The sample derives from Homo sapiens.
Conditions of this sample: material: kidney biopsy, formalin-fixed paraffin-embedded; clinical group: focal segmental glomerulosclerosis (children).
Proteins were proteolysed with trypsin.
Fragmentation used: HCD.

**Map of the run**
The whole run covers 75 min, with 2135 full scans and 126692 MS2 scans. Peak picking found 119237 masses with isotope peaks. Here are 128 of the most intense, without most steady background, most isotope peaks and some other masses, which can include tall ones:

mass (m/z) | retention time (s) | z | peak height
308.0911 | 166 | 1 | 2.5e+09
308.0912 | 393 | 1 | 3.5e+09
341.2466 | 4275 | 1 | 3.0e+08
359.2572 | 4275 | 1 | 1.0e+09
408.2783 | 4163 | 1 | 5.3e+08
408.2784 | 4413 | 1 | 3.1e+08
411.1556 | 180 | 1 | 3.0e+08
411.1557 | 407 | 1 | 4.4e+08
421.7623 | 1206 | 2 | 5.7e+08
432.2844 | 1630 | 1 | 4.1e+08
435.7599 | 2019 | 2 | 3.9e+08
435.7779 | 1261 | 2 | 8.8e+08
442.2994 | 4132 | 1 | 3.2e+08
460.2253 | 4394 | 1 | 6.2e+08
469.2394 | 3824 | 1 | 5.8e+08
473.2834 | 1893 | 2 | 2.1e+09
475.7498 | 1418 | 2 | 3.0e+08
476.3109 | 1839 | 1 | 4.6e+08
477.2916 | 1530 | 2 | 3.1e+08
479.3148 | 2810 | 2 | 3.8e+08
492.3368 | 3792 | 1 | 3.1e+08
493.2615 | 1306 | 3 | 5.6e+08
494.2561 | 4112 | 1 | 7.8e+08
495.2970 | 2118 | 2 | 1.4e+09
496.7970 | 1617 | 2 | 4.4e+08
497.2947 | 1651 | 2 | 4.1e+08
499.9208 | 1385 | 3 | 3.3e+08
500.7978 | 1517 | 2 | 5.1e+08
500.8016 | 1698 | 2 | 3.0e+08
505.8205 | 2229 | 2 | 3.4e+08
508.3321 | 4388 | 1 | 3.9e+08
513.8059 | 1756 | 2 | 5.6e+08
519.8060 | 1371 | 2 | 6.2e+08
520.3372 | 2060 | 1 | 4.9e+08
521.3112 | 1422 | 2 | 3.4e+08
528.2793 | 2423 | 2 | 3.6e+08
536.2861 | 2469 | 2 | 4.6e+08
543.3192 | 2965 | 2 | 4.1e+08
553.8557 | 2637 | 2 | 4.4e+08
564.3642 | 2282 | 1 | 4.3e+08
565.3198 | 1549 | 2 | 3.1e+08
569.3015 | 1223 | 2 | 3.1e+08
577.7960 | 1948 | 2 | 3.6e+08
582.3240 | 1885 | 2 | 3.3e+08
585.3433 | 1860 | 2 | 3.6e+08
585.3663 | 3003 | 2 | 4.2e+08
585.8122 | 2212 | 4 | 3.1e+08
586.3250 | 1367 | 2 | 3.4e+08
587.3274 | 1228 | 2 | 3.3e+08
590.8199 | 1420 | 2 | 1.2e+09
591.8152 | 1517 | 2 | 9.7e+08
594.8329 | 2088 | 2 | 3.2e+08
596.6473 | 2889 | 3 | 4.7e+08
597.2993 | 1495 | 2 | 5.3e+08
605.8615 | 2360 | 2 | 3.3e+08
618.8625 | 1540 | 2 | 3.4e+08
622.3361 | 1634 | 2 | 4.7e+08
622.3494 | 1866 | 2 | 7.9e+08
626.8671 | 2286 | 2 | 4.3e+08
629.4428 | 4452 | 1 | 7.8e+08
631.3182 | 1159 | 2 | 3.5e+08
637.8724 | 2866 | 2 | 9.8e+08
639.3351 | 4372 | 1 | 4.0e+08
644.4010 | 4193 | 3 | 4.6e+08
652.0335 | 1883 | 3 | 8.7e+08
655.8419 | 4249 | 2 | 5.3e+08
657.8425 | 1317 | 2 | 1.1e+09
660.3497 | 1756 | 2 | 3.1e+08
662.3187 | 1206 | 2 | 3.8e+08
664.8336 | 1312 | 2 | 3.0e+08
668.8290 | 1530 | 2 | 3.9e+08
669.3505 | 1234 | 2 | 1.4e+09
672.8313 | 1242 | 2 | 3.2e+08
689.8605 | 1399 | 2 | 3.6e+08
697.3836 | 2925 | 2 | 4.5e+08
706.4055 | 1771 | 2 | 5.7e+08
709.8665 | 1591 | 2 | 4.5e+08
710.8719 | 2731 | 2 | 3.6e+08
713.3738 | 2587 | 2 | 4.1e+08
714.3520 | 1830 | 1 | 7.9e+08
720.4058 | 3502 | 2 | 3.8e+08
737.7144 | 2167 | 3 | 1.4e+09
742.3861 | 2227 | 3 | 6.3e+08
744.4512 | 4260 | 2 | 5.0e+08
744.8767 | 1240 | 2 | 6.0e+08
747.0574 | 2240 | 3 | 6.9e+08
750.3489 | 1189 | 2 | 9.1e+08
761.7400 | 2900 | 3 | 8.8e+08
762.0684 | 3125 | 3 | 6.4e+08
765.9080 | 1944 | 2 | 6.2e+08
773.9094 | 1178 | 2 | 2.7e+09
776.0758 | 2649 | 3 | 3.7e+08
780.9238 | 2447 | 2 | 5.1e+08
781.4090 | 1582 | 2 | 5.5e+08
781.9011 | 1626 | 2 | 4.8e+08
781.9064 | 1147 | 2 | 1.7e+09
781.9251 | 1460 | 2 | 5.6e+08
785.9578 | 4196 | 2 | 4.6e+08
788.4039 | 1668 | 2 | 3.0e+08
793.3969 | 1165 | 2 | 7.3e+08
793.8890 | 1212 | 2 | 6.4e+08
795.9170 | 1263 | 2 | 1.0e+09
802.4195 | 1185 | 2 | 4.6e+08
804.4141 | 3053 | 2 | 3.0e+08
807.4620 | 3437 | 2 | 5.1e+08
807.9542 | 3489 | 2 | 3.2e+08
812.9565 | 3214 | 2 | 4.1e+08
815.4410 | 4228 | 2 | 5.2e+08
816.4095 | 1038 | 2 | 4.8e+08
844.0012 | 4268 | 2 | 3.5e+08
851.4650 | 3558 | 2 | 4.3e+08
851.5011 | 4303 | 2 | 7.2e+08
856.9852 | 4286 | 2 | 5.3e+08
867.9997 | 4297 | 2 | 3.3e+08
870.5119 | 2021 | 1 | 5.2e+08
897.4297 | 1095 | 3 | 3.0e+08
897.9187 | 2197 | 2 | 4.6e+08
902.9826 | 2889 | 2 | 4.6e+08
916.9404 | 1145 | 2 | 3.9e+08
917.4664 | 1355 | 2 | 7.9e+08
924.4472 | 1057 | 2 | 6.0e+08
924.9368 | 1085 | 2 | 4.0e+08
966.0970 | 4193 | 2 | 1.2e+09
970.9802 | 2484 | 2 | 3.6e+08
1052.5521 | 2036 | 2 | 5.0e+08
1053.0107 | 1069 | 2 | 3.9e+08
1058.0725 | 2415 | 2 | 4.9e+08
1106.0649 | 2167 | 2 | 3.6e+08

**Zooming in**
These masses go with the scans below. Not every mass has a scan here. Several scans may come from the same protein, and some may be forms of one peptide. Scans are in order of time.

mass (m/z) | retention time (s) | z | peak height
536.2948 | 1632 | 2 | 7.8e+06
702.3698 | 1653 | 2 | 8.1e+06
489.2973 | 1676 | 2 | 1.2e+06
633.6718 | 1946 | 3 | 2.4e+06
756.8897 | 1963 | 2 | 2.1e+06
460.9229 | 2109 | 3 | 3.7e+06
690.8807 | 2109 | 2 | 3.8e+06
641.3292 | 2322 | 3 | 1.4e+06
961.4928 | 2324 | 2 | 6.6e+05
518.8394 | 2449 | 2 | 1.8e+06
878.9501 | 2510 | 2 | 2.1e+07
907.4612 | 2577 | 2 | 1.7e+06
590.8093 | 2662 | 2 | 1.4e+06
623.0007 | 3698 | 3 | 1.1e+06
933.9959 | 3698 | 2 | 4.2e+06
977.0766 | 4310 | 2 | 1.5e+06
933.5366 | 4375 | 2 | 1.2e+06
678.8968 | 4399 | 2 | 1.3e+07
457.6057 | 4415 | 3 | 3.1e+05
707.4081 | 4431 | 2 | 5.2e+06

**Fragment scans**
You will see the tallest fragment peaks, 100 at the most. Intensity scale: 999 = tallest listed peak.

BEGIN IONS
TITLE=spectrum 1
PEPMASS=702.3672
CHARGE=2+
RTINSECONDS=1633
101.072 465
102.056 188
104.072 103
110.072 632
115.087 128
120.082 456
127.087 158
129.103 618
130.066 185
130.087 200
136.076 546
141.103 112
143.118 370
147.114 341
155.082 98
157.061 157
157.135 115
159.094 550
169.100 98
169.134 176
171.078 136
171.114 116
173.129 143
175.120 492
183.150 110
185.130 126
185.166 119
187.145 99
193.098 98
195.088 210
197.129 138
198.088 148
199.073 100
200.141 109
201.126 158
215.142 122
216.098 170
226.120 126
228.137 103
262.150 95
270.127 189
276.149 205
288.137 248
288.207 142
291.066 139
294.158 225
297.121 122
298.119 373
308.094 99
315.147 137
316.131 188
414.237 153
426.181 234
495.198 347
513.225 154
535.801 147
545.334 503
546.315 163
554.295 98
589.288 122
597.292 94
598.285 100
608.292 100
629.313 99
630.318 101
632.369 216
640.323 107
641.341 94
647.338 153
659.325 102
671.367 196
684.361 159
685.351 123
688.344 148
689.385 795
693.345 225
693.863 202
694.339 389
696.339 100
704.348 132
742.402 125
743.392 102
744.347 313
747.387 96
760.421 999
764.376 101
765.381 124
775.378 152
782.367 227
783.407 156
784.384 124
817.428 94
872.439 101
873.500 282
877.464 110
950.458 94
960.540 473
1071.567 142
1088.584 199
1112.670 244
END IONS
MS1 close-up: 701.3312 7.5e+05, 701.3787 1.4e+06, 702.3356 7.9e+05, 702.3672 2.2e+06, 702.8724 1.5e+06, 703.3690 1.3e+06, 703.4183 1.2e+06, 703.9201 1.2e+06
ID: EWQSLAGSPSSK(+14.02)L (85%)
Ions assigned: Q immonium (101.07); a1 (102.06); W immonium (159.09); internal AGS-H2O (198.09); internal AGS (216.10); a2 (288.14); b2-H2O (298.12); b2 (316.13); internal PSSK(+14.02) (414.24); b3-H2O (426.18); y11-H2O^2 (535.80); y5 (545.33); y6 (632.37); y7-H2O (671.37); y7 (689.39); precursor-H2O^2 (693.35); y8-H2O (742.40); y8-NH3 (743.39); y8 (760.42); y9 (873.50); y10 (960.54); y11-NH3 (1071.57); y11 (1088.58)

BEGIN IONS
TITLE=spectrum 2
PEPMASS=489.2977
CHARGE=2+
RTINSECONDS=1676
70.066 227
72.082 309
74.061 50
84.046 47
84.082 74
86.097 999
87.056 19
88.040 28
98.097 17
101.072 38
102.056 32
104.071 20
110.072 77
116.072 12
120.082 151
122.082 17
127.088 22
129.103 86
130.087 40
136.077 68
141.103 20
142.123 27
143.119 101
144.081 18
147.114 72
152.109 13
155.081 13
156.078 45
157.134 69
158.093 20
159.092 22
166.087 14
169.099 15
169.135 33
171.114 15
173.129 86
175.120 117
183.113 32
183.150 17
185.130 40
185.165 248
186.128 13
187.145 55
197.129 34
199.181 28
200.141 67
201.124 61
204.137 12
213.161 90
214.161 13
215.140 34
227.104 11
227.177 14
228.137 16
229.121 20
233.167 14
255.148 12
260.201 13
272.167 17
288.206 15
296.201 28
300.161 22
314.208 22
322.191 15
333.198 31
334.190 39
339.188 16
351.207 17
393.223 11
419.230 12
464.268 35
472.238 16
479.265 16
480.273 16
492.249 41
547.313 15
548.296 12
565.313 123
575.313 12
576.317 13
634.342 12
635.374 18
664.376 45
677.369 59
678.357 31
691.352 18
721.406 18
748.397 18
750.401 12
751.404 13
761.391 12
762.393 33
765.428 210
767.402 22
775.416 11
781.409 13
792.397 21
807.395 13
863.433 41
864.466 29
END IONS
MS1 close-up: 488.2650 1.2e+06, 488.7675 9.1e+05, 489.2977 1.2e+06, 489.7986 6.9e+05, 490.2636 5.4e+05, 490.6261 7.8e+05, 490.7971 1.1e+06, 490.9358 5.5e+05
ID: LVTVTAAFR (99%)
Ions assigned: V immonium (72.08); T immonium (74.06); L/I immonium (86.10); F immonium (120.08); y1-NH3 (158.09); internal VT-CO (173.13); y1 (175.12); internal VT-H2O (183.11); a2 (185.17); internal VT (201.12); b2 (213.16); b3-H2O (296.20); b3 (314.21); y2 (322.19); y3 (393.22); y4 (464.27); y5-NH3 (548.30); y5 (565.31); y6 (664.38); y7-NH3 (748.40); y7 (765.43)

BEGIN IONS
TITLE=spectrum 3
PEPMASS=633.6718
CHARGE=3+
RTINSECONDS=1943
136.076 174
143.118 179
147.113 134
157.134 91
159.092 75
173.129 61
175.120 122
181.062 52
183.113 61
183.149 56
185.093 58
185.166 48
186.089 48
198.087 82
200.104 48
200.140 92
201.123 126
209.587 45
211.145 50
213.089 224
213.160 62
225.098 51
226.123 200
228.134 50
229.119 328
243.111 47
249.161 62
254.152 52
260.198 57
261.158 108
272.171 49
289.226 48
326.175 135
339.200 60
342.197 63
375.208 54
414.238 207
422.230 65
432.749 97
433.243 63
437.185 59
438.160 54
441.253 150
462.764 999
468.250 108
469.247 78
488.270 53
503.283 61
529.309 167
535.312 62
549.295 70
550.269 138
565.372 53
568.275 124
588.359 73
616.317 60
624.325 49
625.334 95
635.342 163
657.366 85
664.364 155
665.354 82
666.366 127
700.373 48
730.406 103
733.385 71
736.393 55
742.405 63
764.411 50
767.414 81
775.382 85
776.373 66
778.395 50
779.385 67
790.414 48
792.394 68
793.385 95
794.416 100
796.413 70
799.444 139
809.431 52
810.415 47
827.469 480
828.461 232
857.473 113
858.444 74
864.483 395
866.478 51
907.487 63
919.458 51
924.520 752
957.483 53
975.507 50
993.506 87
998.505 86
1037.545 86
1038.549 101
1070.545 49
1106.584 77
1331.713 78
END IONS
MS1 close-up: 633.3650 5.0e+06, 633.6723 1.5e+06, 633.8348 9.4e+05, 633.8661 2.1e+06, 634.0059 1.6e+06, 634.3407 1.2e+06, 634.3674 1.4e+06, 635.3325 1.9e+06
ID: QNPDIPQLEPSDYLK(+14.02)K (85%); or QNPDIPQLEPSDYLKK(+14.02) (5%)
These differ only in where the modification sits.
Ions assigned, taking the likeliest candidate: Y immonium (136.08); y1 (147.11); b2-H2O (225.10); b2 (243.11); y2 (289.23); y6-H2O^2 (375.21); y7^2 (432.75); b4-H2O (437.19); b4-NH3 (438.16); y8-H2O^2 (488.27); b5-H2O (550.27); y4 (565.37); b5 (568.28); y11-H2O^2 (657.37); y11^2 (666.37); b7-H2O (775.38); b7 (793.39); y7 (864.48); y8-H2O (975.51); y11 (1331.71)

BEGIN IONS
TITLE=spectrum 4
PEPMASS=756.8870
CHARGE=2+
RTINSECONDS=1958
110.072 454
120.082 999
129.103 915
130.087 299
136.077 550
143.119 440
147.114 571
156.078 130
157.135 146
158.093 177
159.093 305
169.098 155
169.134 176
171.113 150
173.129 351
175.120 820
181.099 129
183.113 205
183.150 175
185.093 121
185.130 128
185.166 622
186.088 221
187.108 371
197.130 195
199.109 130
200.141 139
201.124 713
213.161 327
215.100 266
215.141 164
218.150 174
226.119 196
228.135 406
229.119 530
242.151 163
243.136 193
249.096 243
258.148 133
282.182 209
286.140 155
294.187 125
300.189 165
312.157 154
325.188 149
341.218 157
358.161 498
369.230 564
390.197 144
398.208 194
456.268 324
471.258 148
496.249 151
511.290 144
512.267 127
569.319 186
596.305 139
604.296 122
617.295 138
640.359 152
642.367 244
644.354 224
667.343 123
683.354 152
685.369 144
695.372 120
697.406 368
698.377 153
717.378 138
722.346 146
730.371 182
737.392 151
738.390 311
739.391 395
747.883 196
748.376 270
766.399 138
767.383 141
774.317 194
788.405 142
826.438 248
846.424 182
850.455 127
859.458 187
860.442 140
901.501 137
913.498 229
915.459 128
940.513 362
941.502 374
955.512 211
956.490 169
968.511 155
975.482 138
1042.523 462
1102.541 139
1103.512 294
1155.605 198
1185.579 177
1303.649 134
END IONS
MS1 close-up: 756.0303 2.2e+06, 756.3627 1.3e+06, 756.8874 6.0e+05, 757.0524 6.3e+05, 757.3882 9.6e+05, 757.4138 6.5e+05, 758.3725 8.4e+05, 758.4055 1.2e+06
ID: DLELSEEGALSPPR (99%)
Ions assigned: y1-NH3 (158.09); y1 (175.12); a2 (201.12); b2 (229.12); internal GAL (242.15); b3 (358.16); y3 (369.23); y7 (697.41); precursor-H2O^2 (747.88); precursor-NH3^2 (748.38); y8 (826.44); y10 (1042.52); y11 (1155.61)

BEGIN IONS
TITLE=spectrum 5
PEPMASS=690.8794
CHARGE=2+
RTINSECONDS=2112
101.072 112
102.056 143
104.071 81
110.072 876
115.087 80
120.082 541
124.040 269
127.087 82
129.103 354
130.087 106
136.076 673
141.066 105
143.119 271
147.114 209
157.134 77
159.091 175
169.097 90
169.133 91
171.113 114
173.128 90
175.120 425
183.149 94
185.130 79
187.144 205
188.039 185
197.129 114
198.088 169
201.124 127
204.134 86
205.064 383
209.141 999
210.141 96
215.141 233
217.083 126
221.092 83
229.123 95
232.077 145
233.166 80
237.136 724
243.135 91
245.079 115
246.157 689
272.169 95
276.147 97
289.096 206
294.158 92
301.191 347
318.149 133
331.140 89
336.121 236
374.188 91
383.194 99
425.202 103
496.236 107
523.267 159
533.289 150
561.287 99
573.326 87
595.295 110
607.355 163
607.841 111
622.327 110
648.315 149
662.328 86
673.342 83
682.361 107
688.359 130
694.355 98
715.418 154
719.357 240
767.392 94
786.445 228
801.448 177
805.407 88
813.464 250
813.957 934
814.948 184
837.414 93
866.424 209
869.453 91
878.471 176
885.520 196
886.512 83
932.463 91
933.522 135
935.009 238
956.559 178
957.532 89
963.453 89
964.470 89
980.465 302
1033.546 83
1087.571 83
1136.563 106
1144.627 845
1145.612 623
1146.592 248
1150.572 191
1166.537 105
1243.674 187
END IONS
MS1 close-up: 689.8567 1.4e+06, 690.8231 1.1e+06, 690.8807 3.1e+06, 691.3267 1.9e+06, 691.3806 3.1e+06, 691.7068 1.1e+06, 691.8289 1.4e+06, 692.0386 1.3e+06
ID: HVGMAVAGLLADAR (99%)
Ions assigned: H immonium (110.07); y1 (175.12); a2 (209.14); b2 (237.14); y2 (246.16); b3-H2O (276.15); b3 (294.16); b4 (425.20); b5 (496.24); b6 (595.30); precursor-NH3^2 (682.36); y7 (715.42); y8 (786.45); y9 (885.52); y10 (956.56); y12 (1144.63); y13 (1243.67)

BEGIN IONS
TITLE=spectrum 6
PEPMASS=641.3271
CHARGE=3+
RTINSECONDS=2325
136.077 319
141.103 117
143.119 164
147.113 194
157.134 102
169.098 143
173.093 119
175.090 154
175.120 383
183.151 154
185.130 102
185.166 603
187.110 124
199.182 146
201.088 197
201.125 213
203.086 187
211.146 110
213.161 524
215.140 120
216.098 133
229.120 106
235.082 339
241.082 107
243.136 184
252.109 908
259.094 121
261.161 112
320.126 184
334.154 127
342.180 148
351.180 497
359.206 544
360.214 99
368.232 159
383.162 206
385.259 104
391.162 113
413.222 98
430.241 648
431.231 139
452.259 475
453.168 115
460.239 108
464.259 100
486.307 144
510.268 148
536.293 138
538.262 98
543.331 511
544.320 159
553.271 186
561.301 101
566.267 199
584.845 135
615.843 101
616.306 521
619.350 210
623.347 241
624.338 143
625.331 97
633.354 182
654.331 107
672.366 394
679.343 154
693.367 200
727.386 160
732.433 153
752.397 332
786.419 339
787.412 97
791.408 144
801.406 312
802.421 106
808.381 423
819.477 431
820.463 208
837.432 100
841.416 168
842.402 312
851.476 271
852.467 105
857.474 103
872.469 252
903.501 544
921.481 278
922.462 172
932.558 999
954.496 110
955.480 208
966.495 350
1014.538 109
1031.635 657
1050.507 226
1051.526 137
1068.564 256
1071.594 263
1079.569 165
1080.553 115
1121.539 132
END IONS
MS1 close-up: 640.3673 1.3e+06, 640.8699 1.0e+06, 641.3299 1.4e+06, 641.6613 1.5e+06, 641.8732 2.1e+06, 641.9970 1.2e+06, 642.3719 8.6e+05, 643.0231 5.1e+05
ID: ADEHILELEAEELAPSR (99%)
Ions assigned: y1 (175.12); y3-NH3 (342.18); y3 (359.21); y4-NH3 (413.22); y4 (430.24); b4 (453.17); a5 (538.26); y5 (543.33); b5 (566.27); y6 (672.37); b6 (679.34); y7 (801.41); b7 (808.38); b8 (921.48); b9 (1050.51); b10 (1121.54)

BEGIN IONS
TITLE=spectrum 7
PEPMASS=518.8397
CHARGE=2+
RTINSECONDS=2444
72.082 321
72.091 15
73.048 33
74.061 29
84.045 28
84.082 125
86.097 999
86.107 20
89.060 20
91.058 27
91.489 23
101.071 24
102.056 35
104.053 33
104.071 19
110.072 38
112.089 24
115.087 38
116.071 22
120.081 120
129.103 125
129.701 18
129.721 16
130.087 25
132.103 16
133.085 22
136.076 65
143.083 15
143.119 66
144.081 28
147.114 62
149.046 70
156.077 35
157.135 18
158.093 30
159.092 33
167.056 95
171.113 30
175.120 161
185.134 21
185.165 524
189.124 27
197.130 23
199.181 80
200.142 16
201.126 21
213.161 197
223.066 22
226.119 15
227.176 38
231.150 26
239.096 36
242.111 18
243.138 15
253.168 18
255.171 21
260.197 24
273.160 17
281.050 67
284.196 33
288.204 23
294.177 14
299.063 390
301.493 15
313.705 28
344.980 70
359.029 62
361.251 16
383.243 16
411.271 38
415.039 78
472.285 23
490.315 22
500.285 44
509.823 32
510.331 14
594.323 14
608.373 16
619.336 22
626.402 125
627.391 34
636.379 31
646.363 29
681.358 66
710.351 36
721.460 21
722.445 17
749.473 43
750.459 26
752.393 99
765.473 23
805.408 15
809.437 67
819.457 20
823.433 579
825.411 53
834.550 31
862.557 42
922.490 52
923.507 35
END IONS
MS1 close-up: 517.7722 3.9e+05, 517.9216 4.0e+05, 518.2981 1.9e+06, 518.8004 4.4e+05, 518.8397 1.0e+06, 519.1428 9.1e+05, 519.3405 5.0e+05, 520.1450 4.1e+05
ID: not identified

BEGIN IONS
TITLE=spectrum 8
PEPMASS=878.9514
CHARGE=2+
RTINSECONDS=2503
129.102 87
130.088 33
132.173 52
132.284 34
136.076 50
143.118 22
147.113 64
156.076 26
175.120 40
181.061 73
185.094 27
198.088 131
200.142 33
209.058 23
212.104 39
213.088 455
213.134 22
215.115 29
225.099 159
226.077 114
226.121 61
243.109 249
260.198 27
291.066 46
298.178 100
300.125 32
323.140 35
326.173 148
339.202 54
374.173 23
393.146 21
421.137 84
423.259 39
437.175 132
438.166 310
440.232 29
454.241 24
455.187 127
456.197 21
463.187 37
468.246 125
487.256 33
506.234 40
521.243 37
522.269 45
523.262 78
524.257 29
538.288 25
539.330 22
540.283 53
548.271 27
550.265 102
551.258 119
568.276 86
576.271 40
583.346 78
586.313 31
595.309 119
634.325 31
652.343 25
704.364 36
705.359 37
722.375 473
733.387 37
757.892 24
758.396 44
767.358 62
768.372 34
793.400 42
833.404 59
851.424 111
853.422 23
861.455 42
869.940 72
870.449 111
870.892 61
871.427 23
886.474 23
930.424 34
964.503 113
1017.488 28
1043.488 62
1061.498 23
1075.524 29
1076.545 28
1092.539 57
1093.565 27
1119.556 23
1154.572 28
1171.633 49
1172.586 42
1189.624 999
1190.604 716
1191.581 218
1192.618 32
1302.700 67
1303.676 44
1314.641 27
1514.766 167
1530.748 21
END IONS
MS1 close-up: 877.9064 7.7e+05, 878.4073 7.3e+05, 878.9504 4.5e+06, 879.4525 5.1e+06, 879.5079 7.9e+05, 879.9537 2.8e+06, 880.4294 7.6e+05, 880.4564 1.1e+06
Compared with scan 3, this peptide measures about 142.11 Da lighter. The peaks in common include scan 3's b2, b5 and y1. Shifted by that mass, divided by the ion's charge: that scan's y4 to 423.26 (y3 here), y7 to 722.38 (y6 here), y11 to 1189.62 (y10 here), y11^2 to 595.31 (y10^2 here).
ID: QNPDIPQLEPSDYLK (99%)
Ions assigned: y1-H2O (129.10); y1-NH3 (130.09); Y immonium (136.08); y1 (147.11); internal PS (185.09); internal NP (212.10); internal PD (213.09); a2 (215.12); b2-H2O (225.10); internal PQ (226.12); b2 (243.11); y2 (260.20); b3-NH3 (323.14); internal PDI (326.17); internal IPQ (339.20); y3 (423.26); b4-H2O (437.18); b4-NH3 (438.17); b4 (455.19); internal PQLE (468.25); y4 (538.29); a5 (540.28); b5-H2O (550.27); b5 (568.28); internal PSDYL (576.27); y10-H2O^2 (586.31); y10^2 (595.31); y6-H2O (704.36); y6-NH3 (705.36); y6 (722.38); y13^2 (757.89); y13^2+i (758.40); y7-H2O (833.40); y7 (851.42); precursor-H2O^2 (869.94); precursor-H2O^2+i (870.45); y8 (964.50); b9-H2O (1017.49); y9-NH3 (1075.52); y10-NH3 (1172.59); y10 (1189.62); y11 (1302.70); y13 (1514.77)

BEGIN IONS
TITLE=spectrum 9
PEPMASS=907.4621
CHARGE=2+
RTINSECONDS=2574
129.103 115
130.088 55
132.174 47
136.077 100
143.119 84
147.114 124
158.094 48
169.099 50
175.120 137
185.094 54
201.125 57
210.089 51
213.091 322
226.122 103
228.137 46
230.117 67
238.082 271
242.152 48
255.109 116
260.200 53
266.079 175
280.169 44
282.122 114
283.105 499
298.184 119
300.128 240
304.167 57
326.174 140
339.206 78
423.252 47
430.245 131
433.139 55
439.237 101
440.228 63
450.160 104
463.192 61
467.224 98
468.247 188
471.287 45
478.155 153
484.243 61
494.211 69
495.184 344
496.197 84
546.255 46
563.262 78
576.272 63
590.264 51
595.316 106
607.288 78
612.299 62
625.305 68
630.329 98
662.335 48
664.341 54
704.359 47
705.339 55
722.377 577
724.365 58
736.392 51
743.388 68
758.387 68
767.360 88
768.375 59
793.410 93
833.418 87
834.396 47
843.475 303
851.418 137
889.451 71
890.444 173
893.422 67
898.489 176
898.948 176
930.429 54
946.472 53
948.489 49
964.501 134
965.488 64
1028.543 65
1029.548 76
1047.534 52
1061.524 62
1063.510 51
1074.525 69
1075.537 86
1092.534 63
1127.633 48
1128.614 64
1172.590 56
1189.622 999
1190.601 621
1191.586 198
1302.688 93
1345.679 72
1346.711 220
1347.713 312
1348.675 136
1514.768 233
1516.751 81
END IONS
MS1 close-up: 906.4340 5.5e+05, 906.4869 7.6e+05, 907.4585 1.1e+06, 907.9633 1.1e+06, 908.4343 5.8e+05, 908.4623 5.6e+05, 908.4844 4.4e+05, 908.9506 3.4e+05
ID: (+57.02)-QNPDIPQLEPSDYLK (45%)
Ions assigned: y1-H2O (129.10); y1-NH3 (130.09); Y immonium (136.08); y1 (147.11); a1 (158.09); y2 (260.20); b2-H2O (282.12); b2-NH3 (283.11); b2 (300.13); internal PDI (326.17); internal IPQ (339.21); internal PQLE (468.25); b4-H2O (494.21); b4-NH3 (495.18); internal PSDYL (576.27); y10^2 (595.32); b5-H2O (607.29); b5 (625.31); y6-H2O (704.36); y6-NH3 (705.34); y6 (722.38); y7-H2O (833.42); y7-NH3 (834.40); y7 (851.42); precursor-NH3^2 (898.95); b8-NH3 (946.47); y8 (964.50); b9-H2O (1074.53); y9-NH3 (1075.54); b9 (1092.53); y10-NH3 (1172.59); y10 (1189.62); y11 (1302.69); y13 (1514.77)

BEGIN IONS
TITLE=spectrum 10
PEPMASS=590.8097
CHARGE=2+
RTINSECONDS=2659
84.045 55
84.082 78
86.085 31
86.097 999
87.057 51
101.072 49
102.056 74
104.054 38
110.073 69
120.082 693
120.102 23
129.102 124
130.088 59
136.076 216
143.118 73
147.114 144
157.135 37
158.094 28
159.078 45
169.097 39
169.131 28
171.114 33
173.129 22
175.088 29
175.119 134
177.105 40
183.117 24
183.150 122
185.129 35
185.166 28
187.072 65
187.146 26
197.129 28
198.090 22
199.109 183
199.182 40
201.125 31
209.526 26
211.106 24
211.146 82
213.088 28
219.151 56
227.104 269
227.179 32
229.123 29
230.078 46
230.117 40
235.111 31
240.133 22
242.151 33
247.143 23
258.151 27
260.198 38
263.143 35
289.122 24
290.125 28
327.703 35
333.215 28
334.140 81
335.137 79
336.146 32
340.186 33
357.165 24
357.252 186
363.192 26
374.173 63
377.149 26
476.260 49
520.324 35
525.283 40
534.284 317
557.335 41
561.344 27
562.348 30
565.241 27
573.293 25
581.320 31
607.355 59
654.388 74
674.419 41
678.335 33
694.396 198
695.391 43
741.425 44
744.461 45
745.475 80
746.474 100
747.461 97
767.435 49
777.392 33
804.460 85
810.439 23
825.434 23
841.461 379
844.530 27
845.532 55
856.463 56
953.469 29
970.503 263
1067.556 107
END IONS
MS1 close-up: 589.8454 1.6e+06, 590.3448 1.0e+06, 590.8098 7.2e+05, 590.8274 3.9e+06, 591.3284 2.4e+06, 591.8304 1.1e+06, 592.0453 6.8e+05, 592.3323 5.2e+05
ID: (+27.99)-SNFGYNIPLK (25%)
Ions assigned: K-NH3 immonium (84.08); L/I immonium (86.10); N immonium (87.06); F immonium (120.08); y1-H2O (129.10); y1-NH3 (130.09); Y immonium (136.08); y1 (147.11); b2 (230.08); y2 (260.20); internal GYN (335.14); y3 (357.25); b3 (377.15); y8^2 (476.26); y7 (804.46)

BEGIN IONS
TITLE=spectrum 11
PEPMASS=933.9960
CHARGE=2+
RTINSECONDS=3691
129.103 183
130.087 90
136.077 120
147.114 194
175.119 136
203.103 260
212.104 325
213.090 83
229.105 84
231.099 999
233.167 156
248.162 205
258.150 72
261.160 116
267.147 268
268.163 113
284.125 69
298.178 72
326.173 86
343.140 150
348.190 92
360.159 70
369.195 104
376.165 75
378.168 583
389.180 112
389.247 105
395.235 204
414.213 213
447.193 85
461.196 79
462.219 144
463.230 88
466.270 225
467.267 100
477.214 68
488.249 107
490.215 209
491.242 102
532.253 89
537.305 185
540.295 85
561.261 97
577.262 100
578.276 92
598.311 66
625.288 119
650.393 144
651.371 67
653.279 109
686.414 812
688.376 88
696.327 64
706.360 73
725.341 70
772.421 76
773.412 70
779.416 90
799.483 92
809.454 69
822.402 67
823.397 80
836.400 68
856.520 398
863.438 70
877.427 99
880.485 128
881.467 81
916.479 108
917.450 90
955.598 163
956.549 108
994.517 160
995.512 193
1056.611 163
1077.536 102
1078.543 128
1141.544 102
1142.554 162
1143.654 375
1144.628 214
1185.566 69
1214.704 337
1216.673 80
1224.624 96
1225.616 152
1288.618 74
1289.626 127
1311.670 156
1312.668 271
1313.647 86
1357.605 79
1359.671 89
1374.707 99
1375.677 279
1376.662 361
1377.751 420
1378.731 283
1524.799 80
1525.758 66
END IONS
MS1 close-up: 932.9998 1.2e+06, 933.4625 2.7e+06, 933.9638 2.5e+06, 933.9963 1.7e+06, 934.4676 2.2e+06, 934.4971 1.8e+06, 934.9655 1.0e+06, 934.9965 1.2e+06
ID: GGPMFYASTVGLPTVLEK (99%)
Ions assigned: y1-H2O (129.10); y1-NH3 (130.09); Y immonium (136.08); y1 (147.11); b3 (212.10); y2-H2O (258.15); internal PTV (298.18); b4 (343.14); y3 (389.25); a5 (462.22); b5 (490.22); a6 (625.29); b6 (653.28); y6 (686.41); y7 (799.48); y8 (856.52); y9 (955.60); y10 (1056.61); y11 (1143.65); y12 (1214.70); y13 (1377.75)

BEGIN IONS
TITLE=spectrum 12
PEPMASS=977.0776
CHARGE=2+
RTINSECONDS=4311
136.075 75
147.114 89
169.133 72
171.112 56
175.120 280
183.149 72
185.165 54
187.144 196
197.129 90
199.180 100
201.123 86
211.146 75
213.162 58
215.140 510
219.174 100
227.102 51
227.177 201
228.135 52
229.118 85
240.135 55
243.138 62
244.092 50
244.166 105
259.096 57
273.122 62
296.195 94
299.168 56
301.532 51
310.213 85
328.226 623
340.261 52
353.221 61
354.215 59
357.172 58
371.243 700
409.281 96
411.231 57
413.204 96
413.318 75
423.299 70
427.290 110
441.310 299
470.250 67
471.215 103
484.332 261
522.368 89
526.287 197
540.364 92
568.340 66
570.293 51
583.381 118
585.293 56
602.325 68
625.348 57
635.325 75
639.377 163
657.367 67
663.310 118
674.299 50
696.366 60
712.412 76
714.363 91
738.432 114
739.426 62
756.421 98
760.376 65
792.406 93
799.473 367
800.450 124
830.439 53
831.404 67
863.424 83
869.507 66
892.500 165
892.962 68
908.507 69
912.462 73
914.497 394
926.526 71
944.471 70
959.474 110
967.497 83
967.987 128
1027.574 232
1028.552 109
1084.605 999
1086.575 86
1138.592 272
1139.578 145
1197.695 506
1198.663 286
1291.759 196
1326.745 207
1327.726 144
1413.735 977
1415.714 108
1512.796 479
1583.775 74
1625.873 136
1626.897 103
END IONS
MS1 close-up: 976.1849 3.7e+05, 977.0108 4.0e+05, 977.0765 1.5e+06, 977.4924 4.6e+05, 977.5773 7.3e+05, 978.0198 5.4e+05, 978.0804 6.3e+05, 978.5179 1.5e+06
ID: TLLLVSELGLDSEVLPVR (99%)
Ions assigned: internal LG (171.11); y1 (175.12); internal LP-CO (183.15); internal LV-CO (185.17); a2 (187.14); b2-H2O (197.13); internal LL-CO (199.18); internal LD-CO (201.12); internal LP (211.15); internal LV (213.16); b2 (215.14); internal LL (227.18); internal LD (229.12); b3-H2O (310.21); b3 (328.23); internal LLL (340.26); y3-NH3 (354.22); y3 (371.24); internal VLPV (409.28); a4 (413.32); b4-H2O (423.30); b4 (441.31); y4 (484.33); b5-H2O (522.37); b7-H2O (738.43); y7 (799.47); y8 (914.50); y9 (1027.57); y10 (1084.61); y11 (1197.70); y12 (1326.75)

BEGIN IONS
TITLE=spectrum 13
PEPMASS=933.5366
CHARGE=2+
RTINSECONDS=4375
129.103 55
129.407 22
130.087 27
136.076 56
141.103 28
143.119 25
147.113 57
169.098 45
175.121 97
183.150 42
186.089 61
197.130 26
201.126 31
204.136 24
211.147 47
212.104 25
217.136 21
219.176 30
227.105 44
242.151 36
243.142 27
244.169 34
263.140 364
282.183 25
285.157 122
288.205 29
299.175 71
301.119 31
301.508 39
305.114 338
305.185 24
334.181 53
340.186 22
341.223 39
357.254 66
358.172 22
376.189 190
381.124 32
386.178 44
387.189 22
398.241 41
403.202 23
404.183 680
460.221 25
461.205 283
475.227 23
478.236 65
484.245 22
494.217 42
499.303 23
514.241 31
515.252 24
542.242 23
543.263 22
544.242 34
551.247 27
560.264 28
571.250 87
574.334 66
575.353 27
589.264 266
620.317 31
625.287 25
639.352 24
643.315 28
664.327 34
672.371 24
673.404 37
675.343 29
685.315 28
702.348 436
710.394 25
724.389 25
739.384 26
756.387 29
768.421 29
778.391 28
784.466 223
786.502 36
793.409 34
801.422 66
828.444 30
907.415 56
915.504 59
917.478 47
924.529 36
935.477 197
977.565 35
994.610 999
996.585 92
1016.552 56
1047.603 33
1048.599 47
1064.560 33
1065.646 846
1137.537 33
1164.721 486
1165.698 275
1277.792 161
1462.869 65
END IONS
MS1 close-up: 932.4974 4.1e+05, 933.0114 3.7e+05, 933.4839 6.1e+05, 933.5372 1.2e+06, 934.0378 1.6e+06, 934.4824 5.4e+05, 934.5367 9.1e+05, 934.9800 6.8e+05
ID: (+27.99)-EFVGQLVAPLPLGTGALR (90%)
Ions assigned: internal AP-CO (141.10); internal AP (169.10); y1 (175.12); internal PL-CO (183.15); internal GQ (186.09); internal PL (211.15); internal QL (242.15); internal APL (282.18); internal VGQ (285.16); y2 (288.21); b2 (305.11); a3 (376.19); b3-H2O (386.18); internal VGQL (398.24); b3 (404.18); b4 (461.21); y5-H2O (499.30); b5-H2O (571.25); y6 (574.33); b5 (589.26); b6-NH3 (685.32); b6 (702.35); y8 (784.47); b7 (801.42); precursor-H2O^2 (924.53); y10-NH3 (977.57); y10 (994.61); y11 (1065.65); y12 (1164.72); y13 (1277.79); y15 (1462.87)

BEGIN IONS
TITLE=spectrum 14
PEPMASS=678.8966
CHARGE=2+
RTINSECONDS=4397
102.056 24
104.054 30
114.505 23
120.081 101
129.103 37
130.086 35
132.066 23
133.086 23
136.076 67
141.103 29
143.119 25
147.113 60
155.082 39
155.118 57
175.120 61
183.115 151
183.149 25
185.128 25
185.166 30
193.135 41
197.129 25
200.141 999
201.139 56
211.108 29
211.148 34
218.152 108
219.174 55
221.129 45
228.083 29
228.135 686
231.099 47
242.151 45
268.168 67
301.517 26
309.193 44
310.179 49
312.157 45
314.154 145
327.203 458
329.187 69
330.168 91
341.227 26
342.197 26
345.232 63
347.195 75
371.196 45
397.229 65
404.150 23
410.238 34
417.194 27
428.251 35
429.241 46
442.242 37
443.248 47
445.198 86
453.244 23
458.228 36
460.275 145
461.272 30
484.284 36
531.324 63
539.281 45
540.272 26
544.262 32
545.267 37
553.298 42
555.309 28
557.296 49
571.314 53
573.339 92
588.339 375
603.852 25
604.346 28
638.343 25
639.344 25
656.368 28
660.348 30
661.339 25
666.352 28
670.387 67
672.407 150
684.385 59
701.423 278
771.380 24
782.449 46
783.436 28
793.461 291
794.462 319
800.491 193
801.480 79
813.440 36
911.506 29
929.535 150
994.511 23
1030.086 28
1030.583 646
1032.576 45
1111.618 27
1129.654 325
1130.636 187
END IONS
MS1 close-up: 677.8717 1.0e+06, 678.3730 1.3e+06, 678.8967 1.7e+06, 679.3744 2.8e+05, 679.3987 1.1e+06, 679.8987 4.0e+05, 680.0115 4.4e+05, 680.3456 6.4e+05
ID: NLVTEVLGALEAK (99%)
Ions assigned: E immonium (102.06); y1-H2O (129.10); y1-NH3 (130.09); y1 (147.11); internal AL (185.13); a2 (200.14); b2-NH3 (211.11); y2 (218.15); b2 (228.14); internal TE (231.10); internal LGA (242.15); b3-H2O (309.19); b3-NH3 (310.18); b3 (327.20); y3-H2O (329.19); y3-NH3 (330.17); y3 (347.20); internal GALE (371.20); b4-H2O (410.24); b4 (428.25); y4-NH3 (443.25); y4 (460.28); y5 (531.32); b5-H2O (539.28); b5-NH3 (540.27); b5 (557.30); y6-NH3 (571.31); y6 (588.34); b6-NH3 (639.34); b6 (656.37); precursor-NH3^2 (670.39); y7-NH3 (684.39); y7 (701.42); y8 (800.49); y9 (929.54); y10 (1030.58); y11 (1129.65)

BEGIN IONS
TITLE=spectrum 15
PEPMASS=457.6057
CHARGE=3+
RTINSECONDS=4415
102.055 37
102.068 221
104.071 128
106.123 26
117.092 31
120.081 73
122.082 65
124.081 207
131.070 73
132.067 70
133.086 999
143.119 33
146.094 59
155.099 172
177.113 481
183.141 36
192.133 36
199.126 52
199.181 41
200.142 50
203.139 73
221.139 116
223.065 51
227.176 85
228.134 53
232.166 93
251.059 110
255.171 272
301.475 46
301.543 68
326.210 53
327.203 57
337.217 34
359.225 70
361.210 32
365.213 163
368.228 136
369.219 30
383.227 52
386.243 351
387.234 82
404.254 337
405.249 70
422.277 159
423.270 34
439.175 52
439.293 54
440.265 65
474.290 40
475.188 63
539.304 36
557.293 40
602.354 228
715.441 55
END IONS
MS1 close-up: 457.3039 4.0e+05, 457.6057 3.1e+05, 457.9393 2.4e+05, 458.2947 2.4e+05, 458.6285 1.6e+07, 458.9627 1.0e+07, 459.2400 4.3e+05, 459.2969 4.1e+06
ID: NLVTEVLGALEAK(+14.02) (35%)
Ions assigned: E immonium (102.06); y1-H2O (143.12); a2 (200.14); b2 (228.13); y2 (232.17); b3 (327.20); y3 (361.21); y4 (474.29); b5 (557.29); y6 (602.35); y7 (715.44)

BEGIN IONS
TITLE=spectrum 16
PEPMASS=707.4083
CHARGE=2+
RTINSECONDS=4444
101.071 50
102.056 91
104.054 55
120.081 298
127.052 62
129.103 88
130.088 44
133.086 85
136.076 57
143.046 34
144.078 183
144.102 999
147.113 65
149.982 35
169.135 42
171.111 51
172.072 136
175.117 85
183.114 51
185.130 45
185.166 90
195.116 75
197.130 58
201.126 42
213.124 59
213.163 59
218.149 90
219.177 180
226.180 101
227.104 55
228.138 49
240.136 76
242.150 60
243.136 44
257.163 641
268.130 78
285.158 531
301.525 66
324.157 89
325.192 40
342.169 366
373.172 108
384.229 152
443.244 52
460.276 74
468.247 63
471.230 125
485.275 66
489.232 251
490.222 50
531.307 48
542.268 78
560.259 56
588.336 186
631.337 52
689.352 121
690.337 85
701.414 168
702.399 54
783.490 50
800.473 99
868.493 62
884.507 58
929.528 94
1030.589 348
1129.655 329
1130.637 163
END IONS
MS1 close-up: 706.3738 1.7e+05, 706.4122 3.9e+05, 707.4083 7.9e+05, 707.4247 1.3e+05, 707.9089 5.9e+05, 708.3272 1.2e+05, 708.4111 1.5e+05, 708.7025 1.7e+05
Compared with scan 14, the neutral mass is about 57.02 Da heavier. Recurring here: scan 14's y2, y4, y6, y7, y8, y9, y10 and y11. Shifted by that mass: scan 14's b2 to 285.16, b3 to 384.23, b4 to 485.28.
ID: (+57.02)-NLVTEVLGALEAK (85%)
Ions assigned: E immonium (102.06); y1-H2O (129.10); y1-NH3 (130.09); a1 (144.08); y1 (147.11); internal LG (171.11); b1 (172.07); internal AL (185.13); y2-NH3 (201.13); y2 (218.15); internal LGA (242.15); internal LE (243.14); a2 (257.16); b2-NH3 (268.13); b2 (285.16); b3 (384.23); y4-NH3 (443.24); y4 (460.28); b4-NH3 (468.25); b4 (485.28); y5 (531.31); y6 (588.34); y7 (701.41); y8 (800.47); y9 (929.53); y10 (1030.59); y11 (1129.66)

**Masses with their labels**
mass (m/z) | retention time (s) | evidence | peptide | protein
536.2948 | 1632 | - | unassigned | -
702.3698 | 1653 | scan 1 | EWQSLAGSPSSK(+14.02)L | EHHADH
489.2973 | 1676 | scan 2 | LVTVTAAFR | VWA1
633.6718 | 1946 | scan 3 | QNPDIPQLEPSDYLK(+14.02)K (site uncertain) | EHHADH
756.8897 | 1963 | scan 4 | DLELSEEGALSPPR | EXOC3L2
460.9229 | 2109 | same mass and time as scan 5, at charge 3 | HVGMAVAGLLADAR | PSMA3
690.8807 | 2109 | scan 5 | HVGMAVAGLLADAR | PSMA3
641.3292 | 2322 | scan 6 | ADEHILELEAEELAPSR | EXOC3L2
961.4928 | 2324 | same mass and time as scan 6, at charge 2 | ADEHILELEAEELAPSR | EXOC3L2
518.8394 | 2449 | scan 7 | unassigned | -
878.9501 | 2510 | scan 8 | QNPDIPQLEPSDYLK | EHHADH
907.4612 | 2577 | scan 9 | (+57.02)-QNPDIPQLEPSDYLK (only a guess) | EHHADH, if the peptide is right
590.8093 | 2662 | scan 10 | (+27.99)-SNFGYNIPLK (only a guess) | PSMA3, if the peptide is right
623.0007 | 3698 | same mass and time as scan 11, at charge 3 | GGPMFYASTVGLPTVLEK | EHHADH
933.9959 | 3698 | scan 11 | GGPMFYASTVGLPTVLEK | EHHADH
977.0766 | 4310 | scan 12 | TLLLVSELGLDSEVLPVR | PPOX
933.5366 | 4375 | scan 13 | (+27.99)-EFVGQLVAPLPLGTGALR | VWA1
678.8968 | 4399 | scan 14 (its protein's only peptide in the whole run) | NLVTEVLGALEAK | REEP6 (rests on one peptide)
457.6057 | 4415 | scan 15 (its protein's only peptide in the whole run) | NLVTEVLGALEAK(+14.02) (only a guess) | REEP6, if the peptide is right (rests on one peptide)
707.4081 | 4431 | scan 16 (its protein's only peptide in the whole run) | (+57.02)-NLVTEVLGALEAK | REEP6 (rests on one peptide)

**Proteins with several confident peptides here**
- Scans 1, 3, 8 and 11: 4 peptides of Peroxisomal bifunctional enzyme (EHHADH, Q08426). These scans cover residues 661-678, 685-700 and 711-723 of its 723 residues. Scan 9 may belong here too.
- Scans 2 and 13: 2 peptides of von Willebrand factor A domain-containing protein 1 (VWA1, Q6PCB0). These scans cover residues 55-72 and 400-408 of its 445 residues.
- Scans 4 and 6: 2 peptides of Exocyst complex component 3-like protein 2 (EXOC3L2, Q2M3D2). These scans cover residues 190-206 and 735-748 of its 802 residues.